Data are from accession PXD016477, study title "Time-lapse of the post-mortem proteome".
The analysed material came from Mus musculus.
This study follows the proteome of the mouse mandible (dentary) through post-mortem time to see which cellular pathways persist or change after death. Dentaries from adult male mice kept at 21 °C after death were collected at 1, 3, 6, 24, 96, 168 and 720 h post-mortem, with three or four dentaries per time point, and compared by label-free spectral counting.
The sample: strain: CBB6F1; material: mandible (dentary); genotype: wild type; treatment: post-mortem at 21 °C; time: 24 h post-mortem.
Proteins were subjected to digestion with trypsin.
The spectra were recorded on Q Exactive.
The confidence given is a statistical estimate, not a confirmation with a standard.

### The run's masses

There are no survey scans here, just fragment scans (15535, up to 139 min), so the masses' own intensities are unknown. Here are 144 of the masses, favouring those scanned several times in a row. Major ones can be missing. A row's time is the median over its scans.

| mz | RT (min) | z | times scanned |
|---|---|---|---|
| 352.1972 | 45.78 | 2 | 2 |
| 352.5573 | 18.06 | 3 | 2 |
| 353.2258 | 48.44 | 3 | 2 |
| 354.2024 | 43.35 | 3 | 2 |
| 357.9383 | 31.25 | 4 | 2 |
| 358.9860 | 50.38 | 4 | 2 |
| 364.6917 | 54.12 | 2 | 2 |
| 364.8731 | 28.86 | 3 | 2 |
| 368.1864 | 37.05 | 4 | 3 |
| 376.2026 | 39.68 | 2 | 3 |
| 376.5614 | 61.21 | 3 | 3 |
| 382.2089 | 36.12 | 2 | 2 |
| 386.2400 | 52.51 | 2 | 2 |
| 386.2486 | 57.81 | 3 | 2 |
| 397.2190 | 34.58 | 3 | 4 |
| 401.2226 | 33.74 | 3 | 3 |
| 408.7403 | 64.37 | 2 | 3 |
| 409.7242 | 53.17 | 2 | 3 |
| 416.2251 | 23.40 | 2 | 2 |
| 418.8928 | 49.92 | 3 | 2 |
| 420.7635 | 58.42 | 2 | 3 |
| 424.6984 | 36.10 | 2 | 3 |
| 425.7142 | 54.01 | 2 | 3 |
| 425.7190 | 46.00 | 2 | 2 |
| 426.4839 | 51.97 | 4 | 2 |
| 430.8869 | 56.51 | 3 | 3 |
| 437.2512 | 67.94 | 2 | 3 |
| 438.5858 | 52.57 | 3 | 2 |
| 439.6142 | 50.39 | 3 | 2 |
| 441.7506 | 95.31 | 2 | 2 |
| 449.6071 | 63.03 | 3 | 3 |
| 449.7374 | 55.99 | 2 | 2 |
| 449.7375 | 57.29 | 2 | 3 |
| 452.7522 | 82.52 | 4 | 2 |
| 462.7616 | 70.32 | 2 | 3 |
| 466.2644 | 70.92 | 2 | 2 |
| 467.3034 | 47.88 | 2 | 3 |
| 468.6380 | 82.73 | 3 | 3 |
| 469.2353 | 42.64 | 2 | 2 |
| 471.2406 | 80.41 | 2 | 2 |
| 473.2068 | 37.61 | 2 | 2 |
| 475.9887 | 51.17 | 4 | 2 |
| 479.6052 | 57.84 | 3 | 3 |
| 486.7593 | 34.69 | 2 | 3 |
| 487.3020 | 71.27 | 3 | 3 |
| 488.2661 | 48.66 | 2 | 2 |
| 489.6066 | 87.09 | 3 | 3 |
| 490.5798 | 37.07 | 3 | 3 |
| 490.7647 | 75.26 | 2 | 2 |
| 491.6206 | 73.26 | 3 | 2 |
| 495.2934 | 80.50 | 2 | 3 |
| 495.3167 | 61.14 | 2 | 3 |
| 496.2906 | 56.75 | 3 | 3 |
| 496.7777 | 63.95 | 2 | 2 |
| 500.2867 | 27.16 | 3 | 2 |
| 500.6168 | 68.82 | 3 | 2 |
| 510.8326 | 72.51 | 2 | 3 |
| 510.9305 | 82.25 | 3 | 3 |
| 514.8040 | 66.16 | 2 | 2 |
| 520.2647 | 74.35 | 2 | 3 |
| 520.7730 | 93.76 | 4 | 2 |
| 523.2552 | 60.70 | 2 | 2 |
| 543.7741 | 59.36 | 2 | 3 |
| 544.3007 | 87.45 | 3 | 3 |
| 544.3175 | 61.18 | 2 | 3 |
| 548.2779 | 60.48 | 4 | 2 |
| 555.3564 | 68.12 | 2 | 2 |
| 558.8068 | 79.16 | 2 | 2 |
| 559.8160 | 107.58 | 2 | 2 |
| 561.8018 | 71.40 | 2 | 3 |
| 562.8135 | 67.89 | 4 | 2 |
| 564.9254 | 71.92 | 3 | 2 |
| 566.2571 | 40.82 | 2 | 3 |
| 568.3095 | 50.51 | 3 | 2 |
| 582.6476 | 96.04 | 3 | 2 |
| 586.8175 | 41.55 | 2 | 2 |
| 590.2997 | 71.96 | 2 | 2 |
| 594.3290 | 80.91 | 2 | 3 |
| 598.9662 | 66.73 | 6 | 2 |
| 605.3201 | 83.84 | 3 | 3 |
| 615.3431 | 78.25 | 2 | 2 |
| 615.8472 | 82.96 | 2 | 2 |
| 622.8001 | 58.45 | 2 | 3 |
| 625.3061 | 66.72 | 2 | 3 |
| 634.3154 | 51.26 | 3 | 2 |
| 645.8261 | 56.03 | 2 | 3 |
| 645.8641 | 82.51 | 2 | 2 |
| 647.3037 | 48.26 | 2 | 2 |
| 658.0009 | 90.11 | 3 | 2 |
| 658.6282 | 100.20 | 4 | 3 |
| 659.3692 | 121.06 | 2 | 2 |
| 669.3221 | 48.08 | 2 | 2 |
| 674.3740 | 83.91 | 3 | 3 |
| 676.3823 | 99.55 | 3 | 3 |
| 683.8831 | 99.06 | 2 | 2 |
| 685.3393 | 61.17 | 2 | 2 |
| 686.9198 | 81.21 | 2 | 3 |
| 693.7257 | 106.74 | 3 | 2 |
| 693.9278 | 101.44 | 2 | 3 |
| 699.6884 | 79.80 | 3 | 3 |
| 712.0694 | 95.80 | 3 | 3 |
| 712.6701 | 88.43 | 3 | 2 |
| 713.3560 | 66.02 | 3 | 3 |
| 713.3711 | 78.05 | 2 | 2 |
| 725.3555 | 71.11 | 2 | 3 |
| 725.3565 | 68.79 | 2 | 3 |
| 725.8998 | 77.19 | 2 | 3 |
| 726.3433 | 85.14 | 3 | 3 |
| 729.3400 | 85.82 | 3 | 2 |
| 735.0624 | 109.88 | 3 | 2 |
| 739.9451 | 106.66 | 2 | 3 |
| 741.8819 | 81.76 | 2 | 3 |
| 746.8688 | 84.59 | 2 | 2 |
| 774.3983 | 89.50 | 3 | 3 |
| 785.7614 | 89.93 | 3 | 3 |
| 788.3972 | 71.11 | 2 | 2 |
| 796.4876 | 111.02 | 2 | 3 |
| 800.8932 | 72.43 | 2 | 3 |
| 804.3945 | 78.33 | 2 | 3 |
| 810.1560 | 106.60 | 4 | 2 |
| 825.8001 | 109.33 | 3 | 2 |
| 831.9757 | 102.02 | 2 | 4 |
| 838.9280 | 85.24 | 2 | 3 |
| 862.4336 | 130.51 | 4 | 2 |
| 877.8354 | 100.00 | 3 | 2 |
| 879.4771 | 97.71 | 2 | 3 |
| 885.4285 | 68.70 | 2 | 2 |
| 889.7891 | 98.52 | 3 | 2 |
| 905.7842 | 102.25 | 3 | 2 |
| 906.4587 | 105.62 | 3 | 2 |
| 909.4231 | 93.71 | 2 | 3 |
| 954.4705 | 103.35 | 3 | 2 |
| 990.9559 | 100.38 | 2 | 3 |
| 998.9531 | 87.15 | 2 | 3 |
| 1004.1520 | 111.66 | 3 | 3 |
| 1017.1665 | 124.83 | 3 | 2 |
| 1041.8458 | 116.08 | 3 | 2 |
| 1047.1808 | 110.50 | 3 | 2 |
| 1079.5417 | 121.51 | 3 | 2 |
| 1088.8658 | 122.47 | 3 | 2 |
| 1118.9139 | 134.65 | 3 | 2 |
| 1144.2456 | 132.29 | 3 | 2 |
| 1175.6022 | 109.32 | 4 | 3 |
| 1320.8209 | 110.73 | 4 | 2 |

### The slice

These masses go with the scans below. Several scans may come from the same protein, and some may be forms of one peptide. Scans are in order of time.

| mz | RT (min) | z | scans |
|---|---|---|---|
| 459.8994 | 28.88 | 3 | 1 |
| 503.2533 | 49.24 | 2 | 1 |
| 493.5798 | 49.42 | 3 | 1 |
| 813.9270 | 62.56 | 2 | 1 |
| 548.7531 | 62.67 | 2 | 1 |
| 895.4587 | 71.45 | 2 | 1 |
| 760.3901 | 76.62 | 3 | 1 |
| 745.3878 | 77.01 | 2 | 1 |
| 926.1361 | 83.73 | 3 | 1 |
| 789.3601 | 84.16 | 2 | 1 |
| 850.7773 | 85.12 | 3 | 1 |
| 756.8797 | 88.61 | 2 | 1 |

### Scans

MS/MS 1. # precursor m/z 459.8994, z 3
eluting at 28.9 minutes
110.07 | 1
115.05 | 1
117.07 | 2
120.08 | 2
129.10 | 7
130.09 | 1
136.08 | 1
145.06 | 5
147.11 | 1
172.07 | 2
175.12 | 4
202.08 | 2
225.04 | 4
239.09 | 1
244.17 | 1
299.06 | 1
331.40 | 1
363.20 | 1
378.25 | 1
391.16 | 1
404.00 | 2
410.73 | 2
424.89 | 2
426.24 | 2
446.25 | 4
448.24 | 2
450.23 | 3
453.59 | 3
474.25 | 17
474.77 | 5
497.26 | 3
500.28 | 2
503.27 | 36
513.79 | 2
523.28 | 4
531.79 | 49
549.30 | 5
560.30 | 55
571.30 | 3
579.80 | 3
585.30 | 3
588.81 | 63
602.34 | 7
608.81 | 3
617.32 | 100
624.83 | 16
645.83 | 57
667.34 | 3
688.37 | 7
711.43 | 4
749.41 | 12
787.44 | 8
Plausible peptides:
* SGGGGGGGSVRVSSTR (99%)
From: Keratin, type I cytoskeletal 10 (Krt10, P02535) (or a close relative), a common contaminant
Marked peaks:
- internal-GG, 115.05
- a2, 117.07
- b2, 145.06
- internal-GGG, 172.07
- y1, 175.12
- b3, 202.08
- y3, 363.20
- y8^2, 446.25
- y4, 450.23
- y9^2, 474.77
- y10^2, 503.27
- y11-NH3^2, 523.28
- y11^2, 531.79
- y5, 549.30
- y12^2, 560.30
- y13-H2O^2, 579.80
- y13^2, 588.81
- y14-NH3^2, 608.81
- y14^2, 617.32
- y15^2, 645.83
- y6-NH3, 688.37
- y7-NH3, 787.44

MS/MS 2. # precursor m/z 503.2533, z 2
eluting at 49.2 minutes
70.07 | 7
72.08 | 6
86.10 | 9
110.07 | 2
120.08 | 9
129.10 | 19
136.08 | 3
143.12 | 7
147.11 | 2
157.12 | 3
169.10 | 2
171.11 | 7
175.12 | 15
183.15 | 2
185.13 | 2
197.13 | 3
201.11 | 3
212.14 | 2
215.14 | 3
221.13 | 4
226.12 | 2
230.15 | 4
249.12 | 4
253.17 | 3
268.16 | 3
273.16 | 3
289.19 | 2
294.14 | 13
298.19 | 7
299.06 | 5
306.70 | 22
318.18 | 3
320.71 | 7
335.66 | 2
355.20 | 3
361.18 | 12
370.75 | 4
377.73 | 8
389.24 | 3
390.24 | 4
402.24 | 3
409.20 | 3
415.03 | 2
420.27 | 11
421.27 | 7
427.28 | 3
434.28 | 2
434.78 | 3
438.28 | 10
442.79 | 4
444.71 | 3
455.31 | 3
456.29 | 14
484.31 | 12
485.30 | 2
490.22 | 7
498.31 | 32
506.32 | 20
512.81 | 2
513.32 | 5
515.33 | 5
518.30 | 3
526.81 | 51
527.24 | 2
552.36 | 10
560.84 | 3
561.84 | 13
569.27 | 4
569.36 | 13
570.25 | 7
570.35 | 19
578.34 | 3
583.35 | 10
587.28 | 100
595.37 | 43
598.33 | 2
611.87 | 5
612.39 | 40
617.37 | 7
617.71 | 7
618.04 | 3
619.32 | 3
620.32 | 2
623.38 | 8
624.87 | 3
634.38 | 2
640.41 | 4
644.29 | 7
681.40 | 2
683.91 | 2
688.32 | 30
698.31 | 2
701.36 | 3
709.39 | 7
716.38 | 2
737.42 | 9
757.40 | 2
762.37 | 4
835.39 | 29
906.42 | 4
Plausible peptides:
* VAFTPEGER (99%)
From: Endoplasmic reticulum chaperone BiP (Hspa5, P20029)
Marked peaks:
- Imm-P, 70.07
- Imm-V, 72.08
- Imm-F, 120.08
- a2, 143.12
- b2, 171.11
- y1, 175.12
- y5^2, 294.14
- b3, 318.18
- y6-H2O^2, 335.66
- y3, 361.18
- y7-H2O^2, 409.20
- y8-H2O^2, 444.71
- y4, 490.22
- y5-H2O, 569.27
- y5-NH3, 570.25
- y5, 587.28
- y6, 688.32
- y7, 835.39

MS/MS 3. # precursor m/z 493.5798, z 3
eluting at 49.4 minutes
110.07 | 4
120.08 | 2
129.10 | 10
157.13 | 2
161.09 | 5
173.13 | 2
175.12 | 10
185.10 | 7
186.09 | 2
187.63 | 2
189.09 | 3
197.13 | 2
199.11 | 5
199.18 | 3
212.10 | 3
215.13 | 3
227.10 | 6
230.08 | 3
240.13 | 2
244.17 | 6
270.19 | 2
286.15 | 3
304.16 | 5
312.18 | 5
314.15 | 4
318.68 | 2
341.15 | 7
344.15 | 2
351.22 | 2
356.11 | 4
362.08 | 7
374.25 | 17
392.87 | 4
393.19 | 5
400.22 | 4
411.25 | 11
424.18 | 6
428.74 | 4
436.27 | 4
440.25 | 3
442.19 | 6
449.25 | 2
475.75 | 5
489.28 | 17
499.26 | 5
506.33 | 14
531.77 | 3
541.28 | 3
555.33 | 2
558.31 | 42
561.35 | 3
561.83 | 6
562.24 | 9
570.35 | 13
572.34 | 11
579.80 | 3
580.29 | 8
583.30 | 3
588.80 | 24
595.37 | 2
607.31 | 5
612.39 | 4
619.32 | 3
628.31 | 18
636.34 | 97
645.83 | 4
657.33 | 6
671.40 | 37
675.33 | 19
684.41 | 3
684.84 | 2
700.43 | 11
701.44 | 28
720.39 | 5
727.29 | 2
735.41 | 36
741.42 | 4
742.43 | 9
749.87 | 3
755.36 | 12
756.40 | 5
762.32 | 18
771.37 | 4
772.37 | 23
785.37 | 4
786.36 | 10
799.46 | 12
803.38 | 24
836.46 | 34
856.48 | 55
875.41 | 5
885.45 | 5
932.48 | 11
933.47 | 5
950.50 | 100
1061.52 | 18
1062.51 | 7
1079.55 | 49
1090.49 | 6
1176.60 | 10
Plausible peptides:
* TSNPENTVFDAKR (99%)
From: Endoplasmic reticulum chaperone BiP (Hspa5, P20029)
Marked peaks:
- Imm-F, 120.08
- a2, 161.09
- y1, 175.12
- y3^2, 187.63
- b2, 189.09
- internal-PE-CO, 199.11
- internal-NP, 212.10
- internal-PE, 227.10
- y5^2, 318.68
- internal-NPE, 341.15
- y3, 374.25
- y10^3, 392.87
- internal-PENT, 442.19
- y8^2, 475.75
- y4, 489.28
- y10-H2O^2, 579.80
- y10-NH3^2, 580.29
- y10^2, 588.80
- y5-NH3, 619.32
- y5, 636.34
- y11^2, 645.83
- b7-NH3, 727.29
- y6, 735.41
- y7, 836.46
- y8, 950.50
- y9, 1079.55
- y10, 1176.60

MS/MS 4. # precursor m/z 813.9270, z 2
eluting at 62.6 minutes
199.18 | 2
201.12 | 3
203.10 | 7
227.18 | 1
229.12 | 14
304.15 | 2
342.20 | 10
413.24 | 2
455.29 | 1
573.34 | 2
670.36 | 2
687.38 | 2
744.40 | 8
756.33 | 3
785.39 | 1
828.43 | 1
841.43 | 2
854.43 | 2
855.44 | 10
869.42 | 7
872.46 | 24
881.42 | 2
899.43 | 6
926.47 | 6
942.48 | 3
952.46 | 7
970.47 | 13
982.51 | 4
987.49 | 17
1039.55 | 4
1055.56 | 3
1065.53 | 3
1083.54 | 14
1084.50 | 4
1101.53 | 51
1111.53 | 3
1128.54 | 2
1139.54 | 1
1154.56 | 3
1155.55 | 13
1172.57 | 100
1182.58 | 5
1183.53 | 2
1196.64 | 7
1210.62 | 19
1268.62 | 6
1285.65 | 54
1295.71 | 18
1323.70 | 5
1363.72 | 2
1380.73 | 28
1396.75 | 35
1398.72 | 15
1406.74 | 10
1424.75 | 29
Plausible peptides:
* VEIIANDQGNRITPS (99%)
From: Endoplasmic reticulum chaperone BiP (Hspa5, P20029)
Marked peaks:
- internal-II-CO, 199.18
- a2, 201.12
- y2, 203.10
- internal-II, 227.18
- b2, 229.12
- y3, 304.15
- b3, 342.20
- b4, 455.29
- y5, 573.34
- y6, 687.38
- y7, 744.40
- y8-NH3, 855.44
- y8, 872.46
- y9-NH3, 970.47
- y9, 987.49
- y10-NH3, 1084.50
- y10, 1101.53
- y11-H2O, 1154.56
- y11-NH3, 1155.55
- y11, 1172.57
- b11, 1210.62
- y12-NH3, 1268.62
- y12, 1285.65
- a12, 1295.71
- b12, 1323.70
- y13-H2O, 1380.73
- a13, 1396.75
- y13, 1398.72
- b13-H2O, 1406.74
- b13, 1424.75

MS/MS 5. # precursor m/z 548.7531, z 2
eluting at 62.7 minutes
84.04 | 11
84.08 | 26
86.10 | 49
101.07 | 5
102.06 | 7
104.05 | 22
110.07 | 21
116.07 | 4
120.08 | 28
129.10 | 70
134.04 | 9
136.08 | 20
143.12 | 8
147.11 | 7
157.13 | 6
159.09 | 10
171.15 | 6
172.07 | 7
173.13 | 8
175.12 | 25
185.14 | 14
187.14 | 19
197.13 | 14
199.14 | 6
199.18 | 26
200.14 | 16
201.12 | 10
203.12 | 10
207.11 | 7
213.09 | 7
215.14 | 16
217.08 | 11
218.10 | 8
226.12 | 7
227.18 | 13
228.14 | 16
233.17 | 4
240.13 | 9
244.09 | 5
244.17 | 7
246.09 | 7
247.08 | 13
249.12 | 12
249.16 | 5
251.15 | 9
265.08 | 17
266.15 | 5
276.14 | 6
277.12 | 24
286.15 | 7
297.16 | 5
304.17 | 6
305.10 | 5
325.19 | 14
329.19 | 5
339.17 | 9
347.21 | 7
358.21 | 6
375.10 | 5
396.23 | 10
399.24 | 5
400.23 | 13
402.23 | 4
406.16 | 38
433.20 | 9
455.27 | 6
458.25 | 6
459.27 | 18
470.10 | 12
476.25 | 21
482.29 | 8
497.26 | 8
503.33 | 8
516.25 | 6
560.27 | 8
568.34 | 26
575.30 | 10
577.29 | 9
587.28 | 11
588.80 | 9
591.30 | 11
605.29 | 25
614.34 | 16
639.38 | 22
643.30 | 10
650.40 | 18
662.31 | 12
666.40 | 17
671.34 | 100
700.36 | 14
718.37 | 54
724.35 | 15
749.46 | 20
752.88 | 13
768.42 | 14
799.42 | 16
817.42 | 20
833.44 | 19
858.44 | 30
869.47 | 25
Plausible peptides:
* AKFEELNMD (99%)
From: Endoplasmic reticulum chaperone BiP (Hspa5, P20029)
Marked peaks:
- Imm-E-H2O, 84.04
- Imm-K-NH3, 84.08
- Imm-L/I, 86.10
- Imm-E, 102.06
- Imm-M, 104.05
- Imm-F, 120.08
- y1, 134.04
- b2, 200.14
- y2-H2O, 247.08
- y2, 265.08
- b3-H2O, 329.19
- b3, 347.21
- internal-FEE, 406.16
- b4-H2O, 458.25
- b4, 476.25
- a5, 577.29
- b5-H2O, 587.28
- b5, 605.29
- b6-H2O, 700.36
- b6, 718.37

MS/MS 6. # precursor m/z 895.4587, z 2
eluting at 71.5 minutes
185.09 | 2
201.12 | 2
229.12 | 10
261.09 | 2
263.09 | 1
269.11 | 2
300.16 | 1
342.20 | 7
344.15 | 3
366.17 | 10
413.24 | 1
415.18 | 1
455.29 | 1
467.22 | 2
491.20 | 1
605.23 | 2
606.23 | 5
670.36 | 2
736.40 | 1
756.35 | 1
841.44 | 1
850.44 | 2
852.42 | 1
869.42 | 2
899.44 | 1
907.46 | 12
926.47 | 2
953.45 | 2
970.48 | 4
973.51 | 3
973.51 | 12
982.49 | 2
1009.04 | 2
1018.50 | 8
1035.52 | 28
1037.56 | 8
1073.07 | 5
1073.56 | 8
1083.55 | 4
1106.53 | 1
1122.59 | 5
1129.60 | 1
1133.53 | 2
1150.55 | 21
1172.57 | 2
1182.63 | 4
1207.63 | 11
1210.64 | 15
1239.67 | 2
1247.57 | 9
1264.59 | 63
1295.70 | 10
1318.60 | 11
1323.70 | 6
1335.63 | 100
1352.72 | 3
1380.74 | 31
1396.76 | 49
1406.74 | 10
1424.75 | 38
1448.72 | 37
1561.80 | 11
Relative to scan 4, the neutral mass is about 163.06 Da heavier. Recurring here: scan 4's b2, b3, b4, b12 and b13. Shifted by that mass: that scan's y2 to 366.17 (y3 here), y3 to 467.22 (y4 here), y5 to 736.40 (y6 here), y6 to 850.44 (y7 here), y7 to 907.46 (y8 here).
Plausible peptides:
* VEIIANDQGNRITPSY (99%)
From: Endoplasmic reticulum chaperone BiP (Hspa5, P20029)
Marked peaks:
- internal-PS, 185.09
- a2, 201.12
- b2, 229.12
- y2, 269.11
- b3, 342.20
- y3, 366.17
- b4, 455.29
- y4, 467.22
- y6, 736.40
- y7, 850.44
- y8, 907.46
- y9-NH3, 1018.50
- y9, 1035.52
- y10-NH3, 1133.53
- y10, 1150.55
- y11-NH3, 1247.57
- y11, 1264.59
- a12, 1295.70
- y12-NH3, 1318.60
- b12, 1323.70
- y12, 1335.63
- a13, 1396.76
- b13-H2O, 1406.74
- b13, 1424.75
- y13, 1448.72
- y14, 1561.80

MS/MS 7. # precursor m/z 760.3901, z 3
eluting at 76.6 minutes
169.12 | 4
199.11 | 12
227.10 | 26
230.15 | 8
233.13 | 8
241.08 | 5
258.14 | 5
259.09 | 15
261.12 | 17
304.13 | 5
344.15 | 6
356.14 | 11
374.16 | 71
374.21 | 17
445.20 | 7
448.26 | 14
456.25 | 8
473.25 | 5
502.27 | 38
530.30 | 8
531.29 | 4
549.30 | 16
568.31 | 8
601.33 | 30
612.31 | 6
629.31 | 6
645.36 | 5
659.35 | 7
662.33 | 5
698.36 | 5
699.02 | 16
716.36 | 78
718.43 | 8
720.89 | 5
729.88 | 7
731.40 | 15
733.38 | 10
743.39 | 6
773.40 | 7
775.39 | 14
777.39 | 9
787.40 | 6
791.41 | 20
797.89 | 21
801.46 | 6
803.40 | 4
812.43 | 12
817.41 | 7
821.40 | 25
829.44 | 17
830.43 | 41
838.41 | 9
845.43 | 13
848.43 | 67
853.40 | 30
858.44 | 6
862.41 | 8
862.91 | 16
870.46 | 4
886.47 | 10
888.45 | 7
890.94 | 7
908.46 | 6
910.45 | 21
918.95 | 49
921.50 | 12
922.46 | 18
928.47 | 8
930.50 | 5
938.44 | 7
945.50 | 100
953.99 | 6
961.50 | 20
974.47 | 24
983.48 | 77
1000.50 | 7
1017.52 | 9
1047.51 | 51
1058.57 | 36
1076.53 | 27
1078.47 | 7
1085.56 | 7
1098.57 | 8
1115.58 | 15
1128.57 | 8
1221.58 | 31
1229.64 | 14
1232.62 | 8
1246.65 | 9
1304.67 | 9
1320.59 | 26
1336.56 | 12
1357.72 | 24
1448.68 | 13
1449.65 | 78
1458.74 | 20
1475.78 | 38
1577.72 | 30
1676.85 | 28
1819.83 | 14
Plausible peptides:
* TKPYIQVDIGGGQTKTFAPEE (90%)
From: Endoplasmic reticulum chaperone BiP (Hspa5, P20029)
Marked peaks:
- b2, 230.15
- y2-H2O, 259.09
- y3-H2O, 356.14
- y3, 374.16
- internal-PYI, 374.21
- y4, 445.20
- internal-KTFA, 448.26
- internal-IQVD, 456.25
- b8^2, 473.25
- internal-PYIQ, 502.27
- b10-H2O^2, 549.30
- internal-PYIQV, 601.33
- internal-PYIQVD, 716.36
- b14-H2O^2, 720.89
- b14^2, 729.88
- b6, 731.40
- y7-H2O, 803.40
- y7, 821.40
- y8, 922.46
- b8-NH3, 928.47
- b8, 945.50
- b9, 1058.57
- b10-NH3, 1098.57
- y12, 1221.58
- b12, 1229.64
- b13, 1357.72
- b14, 1458.74

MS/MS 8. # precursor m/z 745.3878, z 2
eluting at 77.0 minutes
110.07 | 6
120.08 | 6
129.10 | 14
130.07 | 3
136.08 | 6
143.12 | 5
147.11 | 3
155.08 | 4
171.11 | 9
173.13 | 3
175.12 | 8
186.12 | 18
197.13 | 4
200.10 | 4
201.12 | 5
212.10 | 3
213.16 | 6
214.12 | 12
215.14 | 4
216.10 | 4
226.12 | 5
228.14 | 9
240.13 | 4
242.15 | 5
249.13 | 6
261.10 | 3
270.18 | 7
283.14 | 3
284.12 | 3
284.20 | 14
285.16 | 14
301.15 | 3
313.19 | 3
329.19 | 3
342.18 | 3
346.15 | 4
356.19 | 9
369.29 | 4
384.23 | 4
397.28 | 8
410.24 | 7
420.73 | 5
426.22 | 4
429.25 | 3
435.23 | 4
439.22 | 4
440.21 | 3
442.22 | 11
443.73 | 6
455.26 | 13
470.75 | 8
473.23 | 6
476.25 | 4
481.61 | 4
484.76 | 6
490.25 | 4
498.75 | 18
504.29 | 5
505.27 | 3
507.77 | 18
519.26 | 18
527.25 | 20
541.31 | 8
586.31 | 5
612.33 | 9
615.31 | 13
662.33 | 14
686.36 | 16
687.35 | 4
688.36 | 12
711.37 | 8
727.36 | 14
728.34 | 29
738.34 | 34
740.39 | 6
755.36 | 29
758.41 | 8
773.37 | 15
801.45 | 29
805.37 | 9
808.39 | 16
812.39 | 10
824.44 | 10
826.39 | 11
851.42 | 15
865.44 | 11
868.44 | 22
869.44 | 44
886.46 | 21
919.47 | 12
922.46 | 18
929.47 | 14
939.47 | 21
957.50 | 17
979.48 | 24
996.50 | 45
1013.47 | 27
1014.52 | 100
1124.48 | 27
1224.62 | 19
Plausible peptides:
* QATKDAGTIAGLNVM (99%)
From: Endoplasmic reticulum chaperone BiP (Hspa5, P20029)
Marked peaks:
- b2, 200.10
- internal-IAG, 242.15
- y2, 249.13
- b3-H2O, 283.14
- b3-NH3, 284.12
- internal-GLN, 285.16
- b3, 301.15
- y3-NH3, 346.15
- internal-AGLN, 356.19
- internal-GLNV, 384.23
- b4, 429.25
- b9-NH3^2, 435.23
- b9^2, 443.73
- b10-NH3^2, 470.75
- y4, 476.25
- b11-H2O^2, 498.75
- b11^2, 507.77
- b5-NH3, 527.25
- y12-H2O^2, 586.31
- b13-H2O^2, 612.33
- b6, 615.31
- b8-H2O, 755.36
- b8, 773.37
- b9-H2O, 868.44
- b9-NH3, 869.44
- b9, 886.46
- y10-NH3, 929.47
- b10, 957.50
- b11-H2O, 996.50
- b11, 1014.52
- b13-NH3, 1224.62

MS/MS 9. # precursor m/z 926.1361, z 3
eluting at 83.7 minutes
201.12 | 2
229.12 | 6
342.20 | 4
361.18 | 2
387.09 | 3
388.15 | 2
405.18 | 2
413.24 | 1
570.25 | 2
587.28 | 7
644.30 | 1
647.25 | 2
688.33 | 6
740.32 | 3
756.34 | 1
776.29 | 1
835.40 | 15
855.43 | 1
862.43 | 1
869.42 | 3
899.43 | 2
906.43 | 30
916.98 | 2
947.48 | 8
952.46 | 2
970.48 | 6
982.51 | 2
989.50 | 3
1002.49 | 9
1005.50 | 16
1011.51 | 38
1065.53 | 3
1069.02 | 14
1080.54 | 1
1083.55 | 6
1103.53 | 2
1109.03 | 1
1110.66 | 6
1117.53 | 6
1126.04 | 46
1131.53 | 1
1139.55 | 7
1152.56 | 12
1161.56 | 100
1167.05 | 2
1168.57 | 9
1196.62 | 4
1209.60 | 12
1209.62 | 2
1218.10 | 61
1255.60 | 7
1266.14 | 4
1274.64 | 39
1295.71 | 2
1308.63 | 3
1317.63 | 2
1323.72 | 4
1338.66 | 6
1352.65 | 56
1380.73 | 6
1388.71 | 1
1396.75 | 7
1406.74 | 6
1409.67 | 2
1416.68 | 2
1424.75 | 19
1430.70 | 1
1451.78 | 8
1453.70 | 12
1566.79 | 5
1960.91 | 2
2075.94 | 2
Compared with scan 6, the neutral mass is about 986.48 Da heavier. The peaks in common include scan 6's b2, b3 and b13. Shifted by that mass: that scan's y2 to 1255.60 (y11 here), y3 to 1352.65 (y12 here), y4 to 1453.70 (y13 here).
Plausible peptides:
* VEIIANDQGNRITPSYVAFTPEGER (99%)
From: Endoplasmic reticulum chaperone BiP (Hspa5, P20029)
Marked peaks:
- a2, 201.12
- b2, 229.12
- b3, 342.20
- y3, 361.18
- y5-NH3, 570.25
- y5, 587.28
- y6, 688.33
- y7, 835.40
- y8, 906.43
- y17^2, 947.48
- y9, 1005.50
- y18^2, 1011.51
- y19^2, 1069.02
- y20-NH3^2, 1117.53
- y20^2, 1126.04
- y21-H2O^2, 1152.56
- y21^2, 1161.56
- y10, 1168.57
- y22^2, 1218.10
- y11, 1255.60
- y23-NH3^2, 1266.14
- y23^2, 1274.64
- y12, 1352.65
- a13, 1396.75
- b13-H2O, 1406.74
- b13, 1424.75
- y13, 1453.70
- y14, 1566.79

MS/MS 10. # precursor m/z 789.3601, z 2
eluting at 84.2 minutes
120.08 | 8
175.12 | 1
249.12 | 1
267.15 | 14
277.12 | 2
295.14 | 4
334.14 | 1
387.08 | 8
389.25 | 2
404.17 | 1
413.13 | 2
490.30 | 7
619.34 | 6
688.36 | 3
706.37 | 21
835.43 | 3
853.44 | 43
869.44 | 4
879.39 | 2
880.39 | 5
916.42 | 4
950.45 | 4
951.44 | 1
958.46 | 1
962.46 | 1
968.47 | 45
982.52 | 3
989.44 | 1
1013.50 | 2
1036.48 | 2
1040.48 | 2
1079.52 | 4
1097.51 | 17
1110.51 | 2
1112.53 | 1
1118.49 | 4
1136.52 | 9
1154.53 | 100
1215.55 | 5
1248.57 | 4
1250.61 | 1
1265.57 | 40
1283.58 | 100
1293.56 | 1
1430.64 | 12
Plausible peptides:
* FFEGEDFSETLTR (99%)
From: Endoplasmic reticulum chaperone BiP (Hspa5, P20029)
Marked peaks:
- Imm-F, 120.08
- y1, 175.12
- internal-FE-CO, 249.12
- a2, 267.15
- internal-FE, 277.12
- b2, 295.14
- internal-FEG, 334.14
- y3, 389.25
- y4, 490.30
- y5, 619.34
- y6-H2O, 688.36
- y6, 706.37
- y7-H2O, 835.43
- y7, 853.44
- y8-H2O, 950.45
- y8-NH3, 951.44
- y8, 968.47
- y9, 1097.51
- y10-H2O, 1136.52
- y10, 1154.53
- y11-H2O, 1265.57
- y11, 1283.58
- y12, 1430.64

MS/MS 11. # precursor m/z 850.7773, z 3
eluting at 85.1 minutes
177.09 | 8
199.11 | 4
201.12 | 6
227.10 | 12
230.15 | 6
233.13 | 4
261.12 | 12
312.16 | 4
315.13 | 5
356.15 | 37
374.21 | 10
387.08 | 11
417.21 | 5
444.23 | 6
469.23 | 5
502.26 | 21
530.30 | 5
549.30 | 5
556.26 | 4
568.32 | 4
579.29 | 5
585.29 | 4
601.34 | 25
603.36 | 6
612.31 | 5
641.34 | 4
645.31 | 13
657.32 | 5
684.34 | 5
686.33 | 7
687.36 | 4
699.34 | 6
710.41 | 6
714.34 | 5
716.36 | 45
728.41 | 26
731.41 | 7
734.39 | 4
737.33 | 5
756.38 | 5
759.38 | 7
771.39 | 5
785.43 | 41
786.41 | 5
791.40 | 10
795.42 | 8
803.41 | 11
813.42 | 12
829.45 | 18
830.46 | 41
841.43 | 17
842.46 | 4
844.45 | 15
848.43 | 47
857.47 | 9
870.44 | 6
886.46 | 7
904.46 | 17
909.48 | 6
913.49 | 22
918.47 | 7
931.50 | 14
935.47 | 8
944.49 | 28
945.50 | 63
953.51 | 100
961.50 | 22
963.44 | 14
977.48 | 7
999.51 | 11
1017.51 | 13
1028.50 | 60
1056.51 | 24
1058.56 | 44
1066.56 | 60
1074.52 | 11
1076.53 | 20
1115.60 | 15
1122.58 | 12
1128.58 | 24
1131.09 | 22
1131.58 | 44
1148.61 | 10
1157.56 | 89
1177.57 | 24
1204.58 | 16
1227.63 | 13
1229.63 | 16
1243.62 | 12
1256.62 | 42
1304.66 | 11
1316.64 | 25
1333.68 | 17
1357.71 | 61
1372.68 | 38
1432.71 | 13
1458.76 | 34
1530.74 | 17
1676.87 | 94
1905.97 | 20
Compared with scan 7, the neutral mass is about 271.16 Da heavier. Recurring here: scan 7's b2, b6, b8, b12, b13 and b14. Shifted by that mass: that scan's y3 to 645.31 (y6 here).
Plausible peptides:
* TKPYIQVDIGGGQTKTFAPEEISA (99%)
From: Endoplasmic reticulum chaperone BiP (Hspa5, P20029)
Marked peaks:
- y2, 177.09
- b2, 230.15
- internal-PEE, 356.15
- internal-PYI, 374.21
- internal-TFAP, 417.21
- internal-PEEI, 469.23
- internal-PYIQ, 502.26
- b10-H2O^2, 549.30
- internal-PEEIS, 556.26
- internal-PYIQV, 601.34
- b5, 603.36
- y6, 645.31
- internal-PYIQVD, 716.36
- b6, 731.41
- y16^2, 803.41
- b7, 830.46
- b16^2, 844.45
- b17-NH3^2, 909.48
- b18-H2O^2, 944.49
- b8, 945.50
- b18^2, 953.51
- b20^2, 1066.56
- b10, 1115.60
- b21-NH3^2, 1122.58
- b21^2, 1131.09
- b12, 1229.63
- b13, 1357.71
- b14, 1458.76
- b18, 1905.97

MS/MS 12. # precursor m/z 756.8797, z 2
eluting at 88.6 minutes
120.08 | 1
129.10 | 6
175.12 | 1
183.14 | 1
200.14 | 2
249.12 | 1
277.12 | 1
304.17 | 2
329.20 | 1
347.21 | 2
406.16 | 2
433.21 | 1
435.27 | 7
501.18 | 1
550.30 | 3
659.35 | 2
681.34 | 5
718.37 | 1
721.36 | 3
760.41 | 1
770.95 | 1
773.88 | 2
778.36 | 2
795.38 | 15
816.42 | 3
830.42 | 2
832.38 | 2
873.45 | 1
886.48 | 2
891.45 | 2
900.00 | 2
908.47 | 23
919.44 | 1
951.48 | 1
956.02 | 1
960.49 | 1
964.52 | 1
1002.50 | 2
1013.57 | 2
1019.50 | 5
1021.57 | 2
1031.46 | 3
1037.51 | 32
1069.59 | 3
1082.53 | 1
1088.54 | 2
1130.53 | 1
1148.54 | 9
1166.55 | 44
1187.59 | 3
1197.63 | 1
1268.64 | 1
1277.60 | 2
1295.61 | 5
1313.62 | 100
Relative to scan 5, this peptide measures about 416.25 Da heavier. Recurring here: scan 5's b2, b3 and b6. Moved by the same mass: that scan's y1 to 550.30 (y4 here), y2 to 681.34 (y5 here).
Plausible peptides:
* AKFEELNMDLFR (99%)
From: Endoplasmic reticulum chaperone BiP (Hspa5, P20029)
Marked peaks:
- Imm-F, 120.08
- y1, 175.12
- b2, 200.14
- internal-FE-CO, 249.12
- internal-FE, 277.12
- b3-H2O, 329.20
- b3, 347.21
- internal-FEE, 406.16
- y3, 435.27
- y4, 550.30
- y5, 681.34
- b6, 718.37
- y11^2, 721.36
- y6-NH3, 778.36
- y6, 795.38
- y7, 908.47
- y8-H2O, 1019.50
- y8, 1037.51
- y9-H2O, 1148.54
- y9, 1166.55
- y10-H2O, 1295.61
- y10, 1313.62

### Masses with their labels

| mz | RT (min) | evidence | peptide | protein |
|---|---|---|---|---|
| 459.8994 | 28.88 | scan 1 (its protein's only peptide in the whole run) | SGGGGGGGSVRVSSTR | Krt10 (or a close relative), a contaminant (rests on one peptide) |
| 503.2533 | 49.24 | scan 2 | VAFTPEGER | Hspa5 |
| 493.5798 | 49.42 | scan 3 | TSNPENTVFDAKR | Hspa5 |
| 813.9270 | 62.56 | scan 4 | VEIIANDQGNRITPS | Hspa5 |
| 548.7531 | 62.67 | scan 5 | AKFEELNMD | Hspa5 |
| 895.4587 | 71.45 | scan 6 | VEIIANDQGNRITPSY | Hspa5 |
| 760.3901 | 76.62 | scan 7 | TKPYIQVDIGGGQTKTFAPEE | Hspa5 |
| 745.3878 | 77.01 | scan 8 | QATKDAGTIAGLNVM | Hspa5 |
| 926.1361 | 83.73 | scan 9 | VEIIANDQGNRITPSYVAFTPEGER | Hspa5 |
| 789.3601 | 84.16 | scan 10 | FFEGEDFSETLTR | Hspa5 |
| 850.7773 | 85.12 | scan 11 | TKPYIQVDIGGGQTKTFAPEEISA | Hspa5 |
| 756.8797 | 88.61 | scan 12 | AKFEELNMDLFR | Hspa5 |

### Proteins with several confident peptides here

- Scans 2, 3, 4, 5, 6, 7, 8, 9, 10, 11 and 12: 11 peptides of Endoplasmic reticulum chaperone BiP (Hspa5, P20029). These scans cover residues 51-75, 86-98, 125-148, 183-197 and 313-337 of its 655 residues.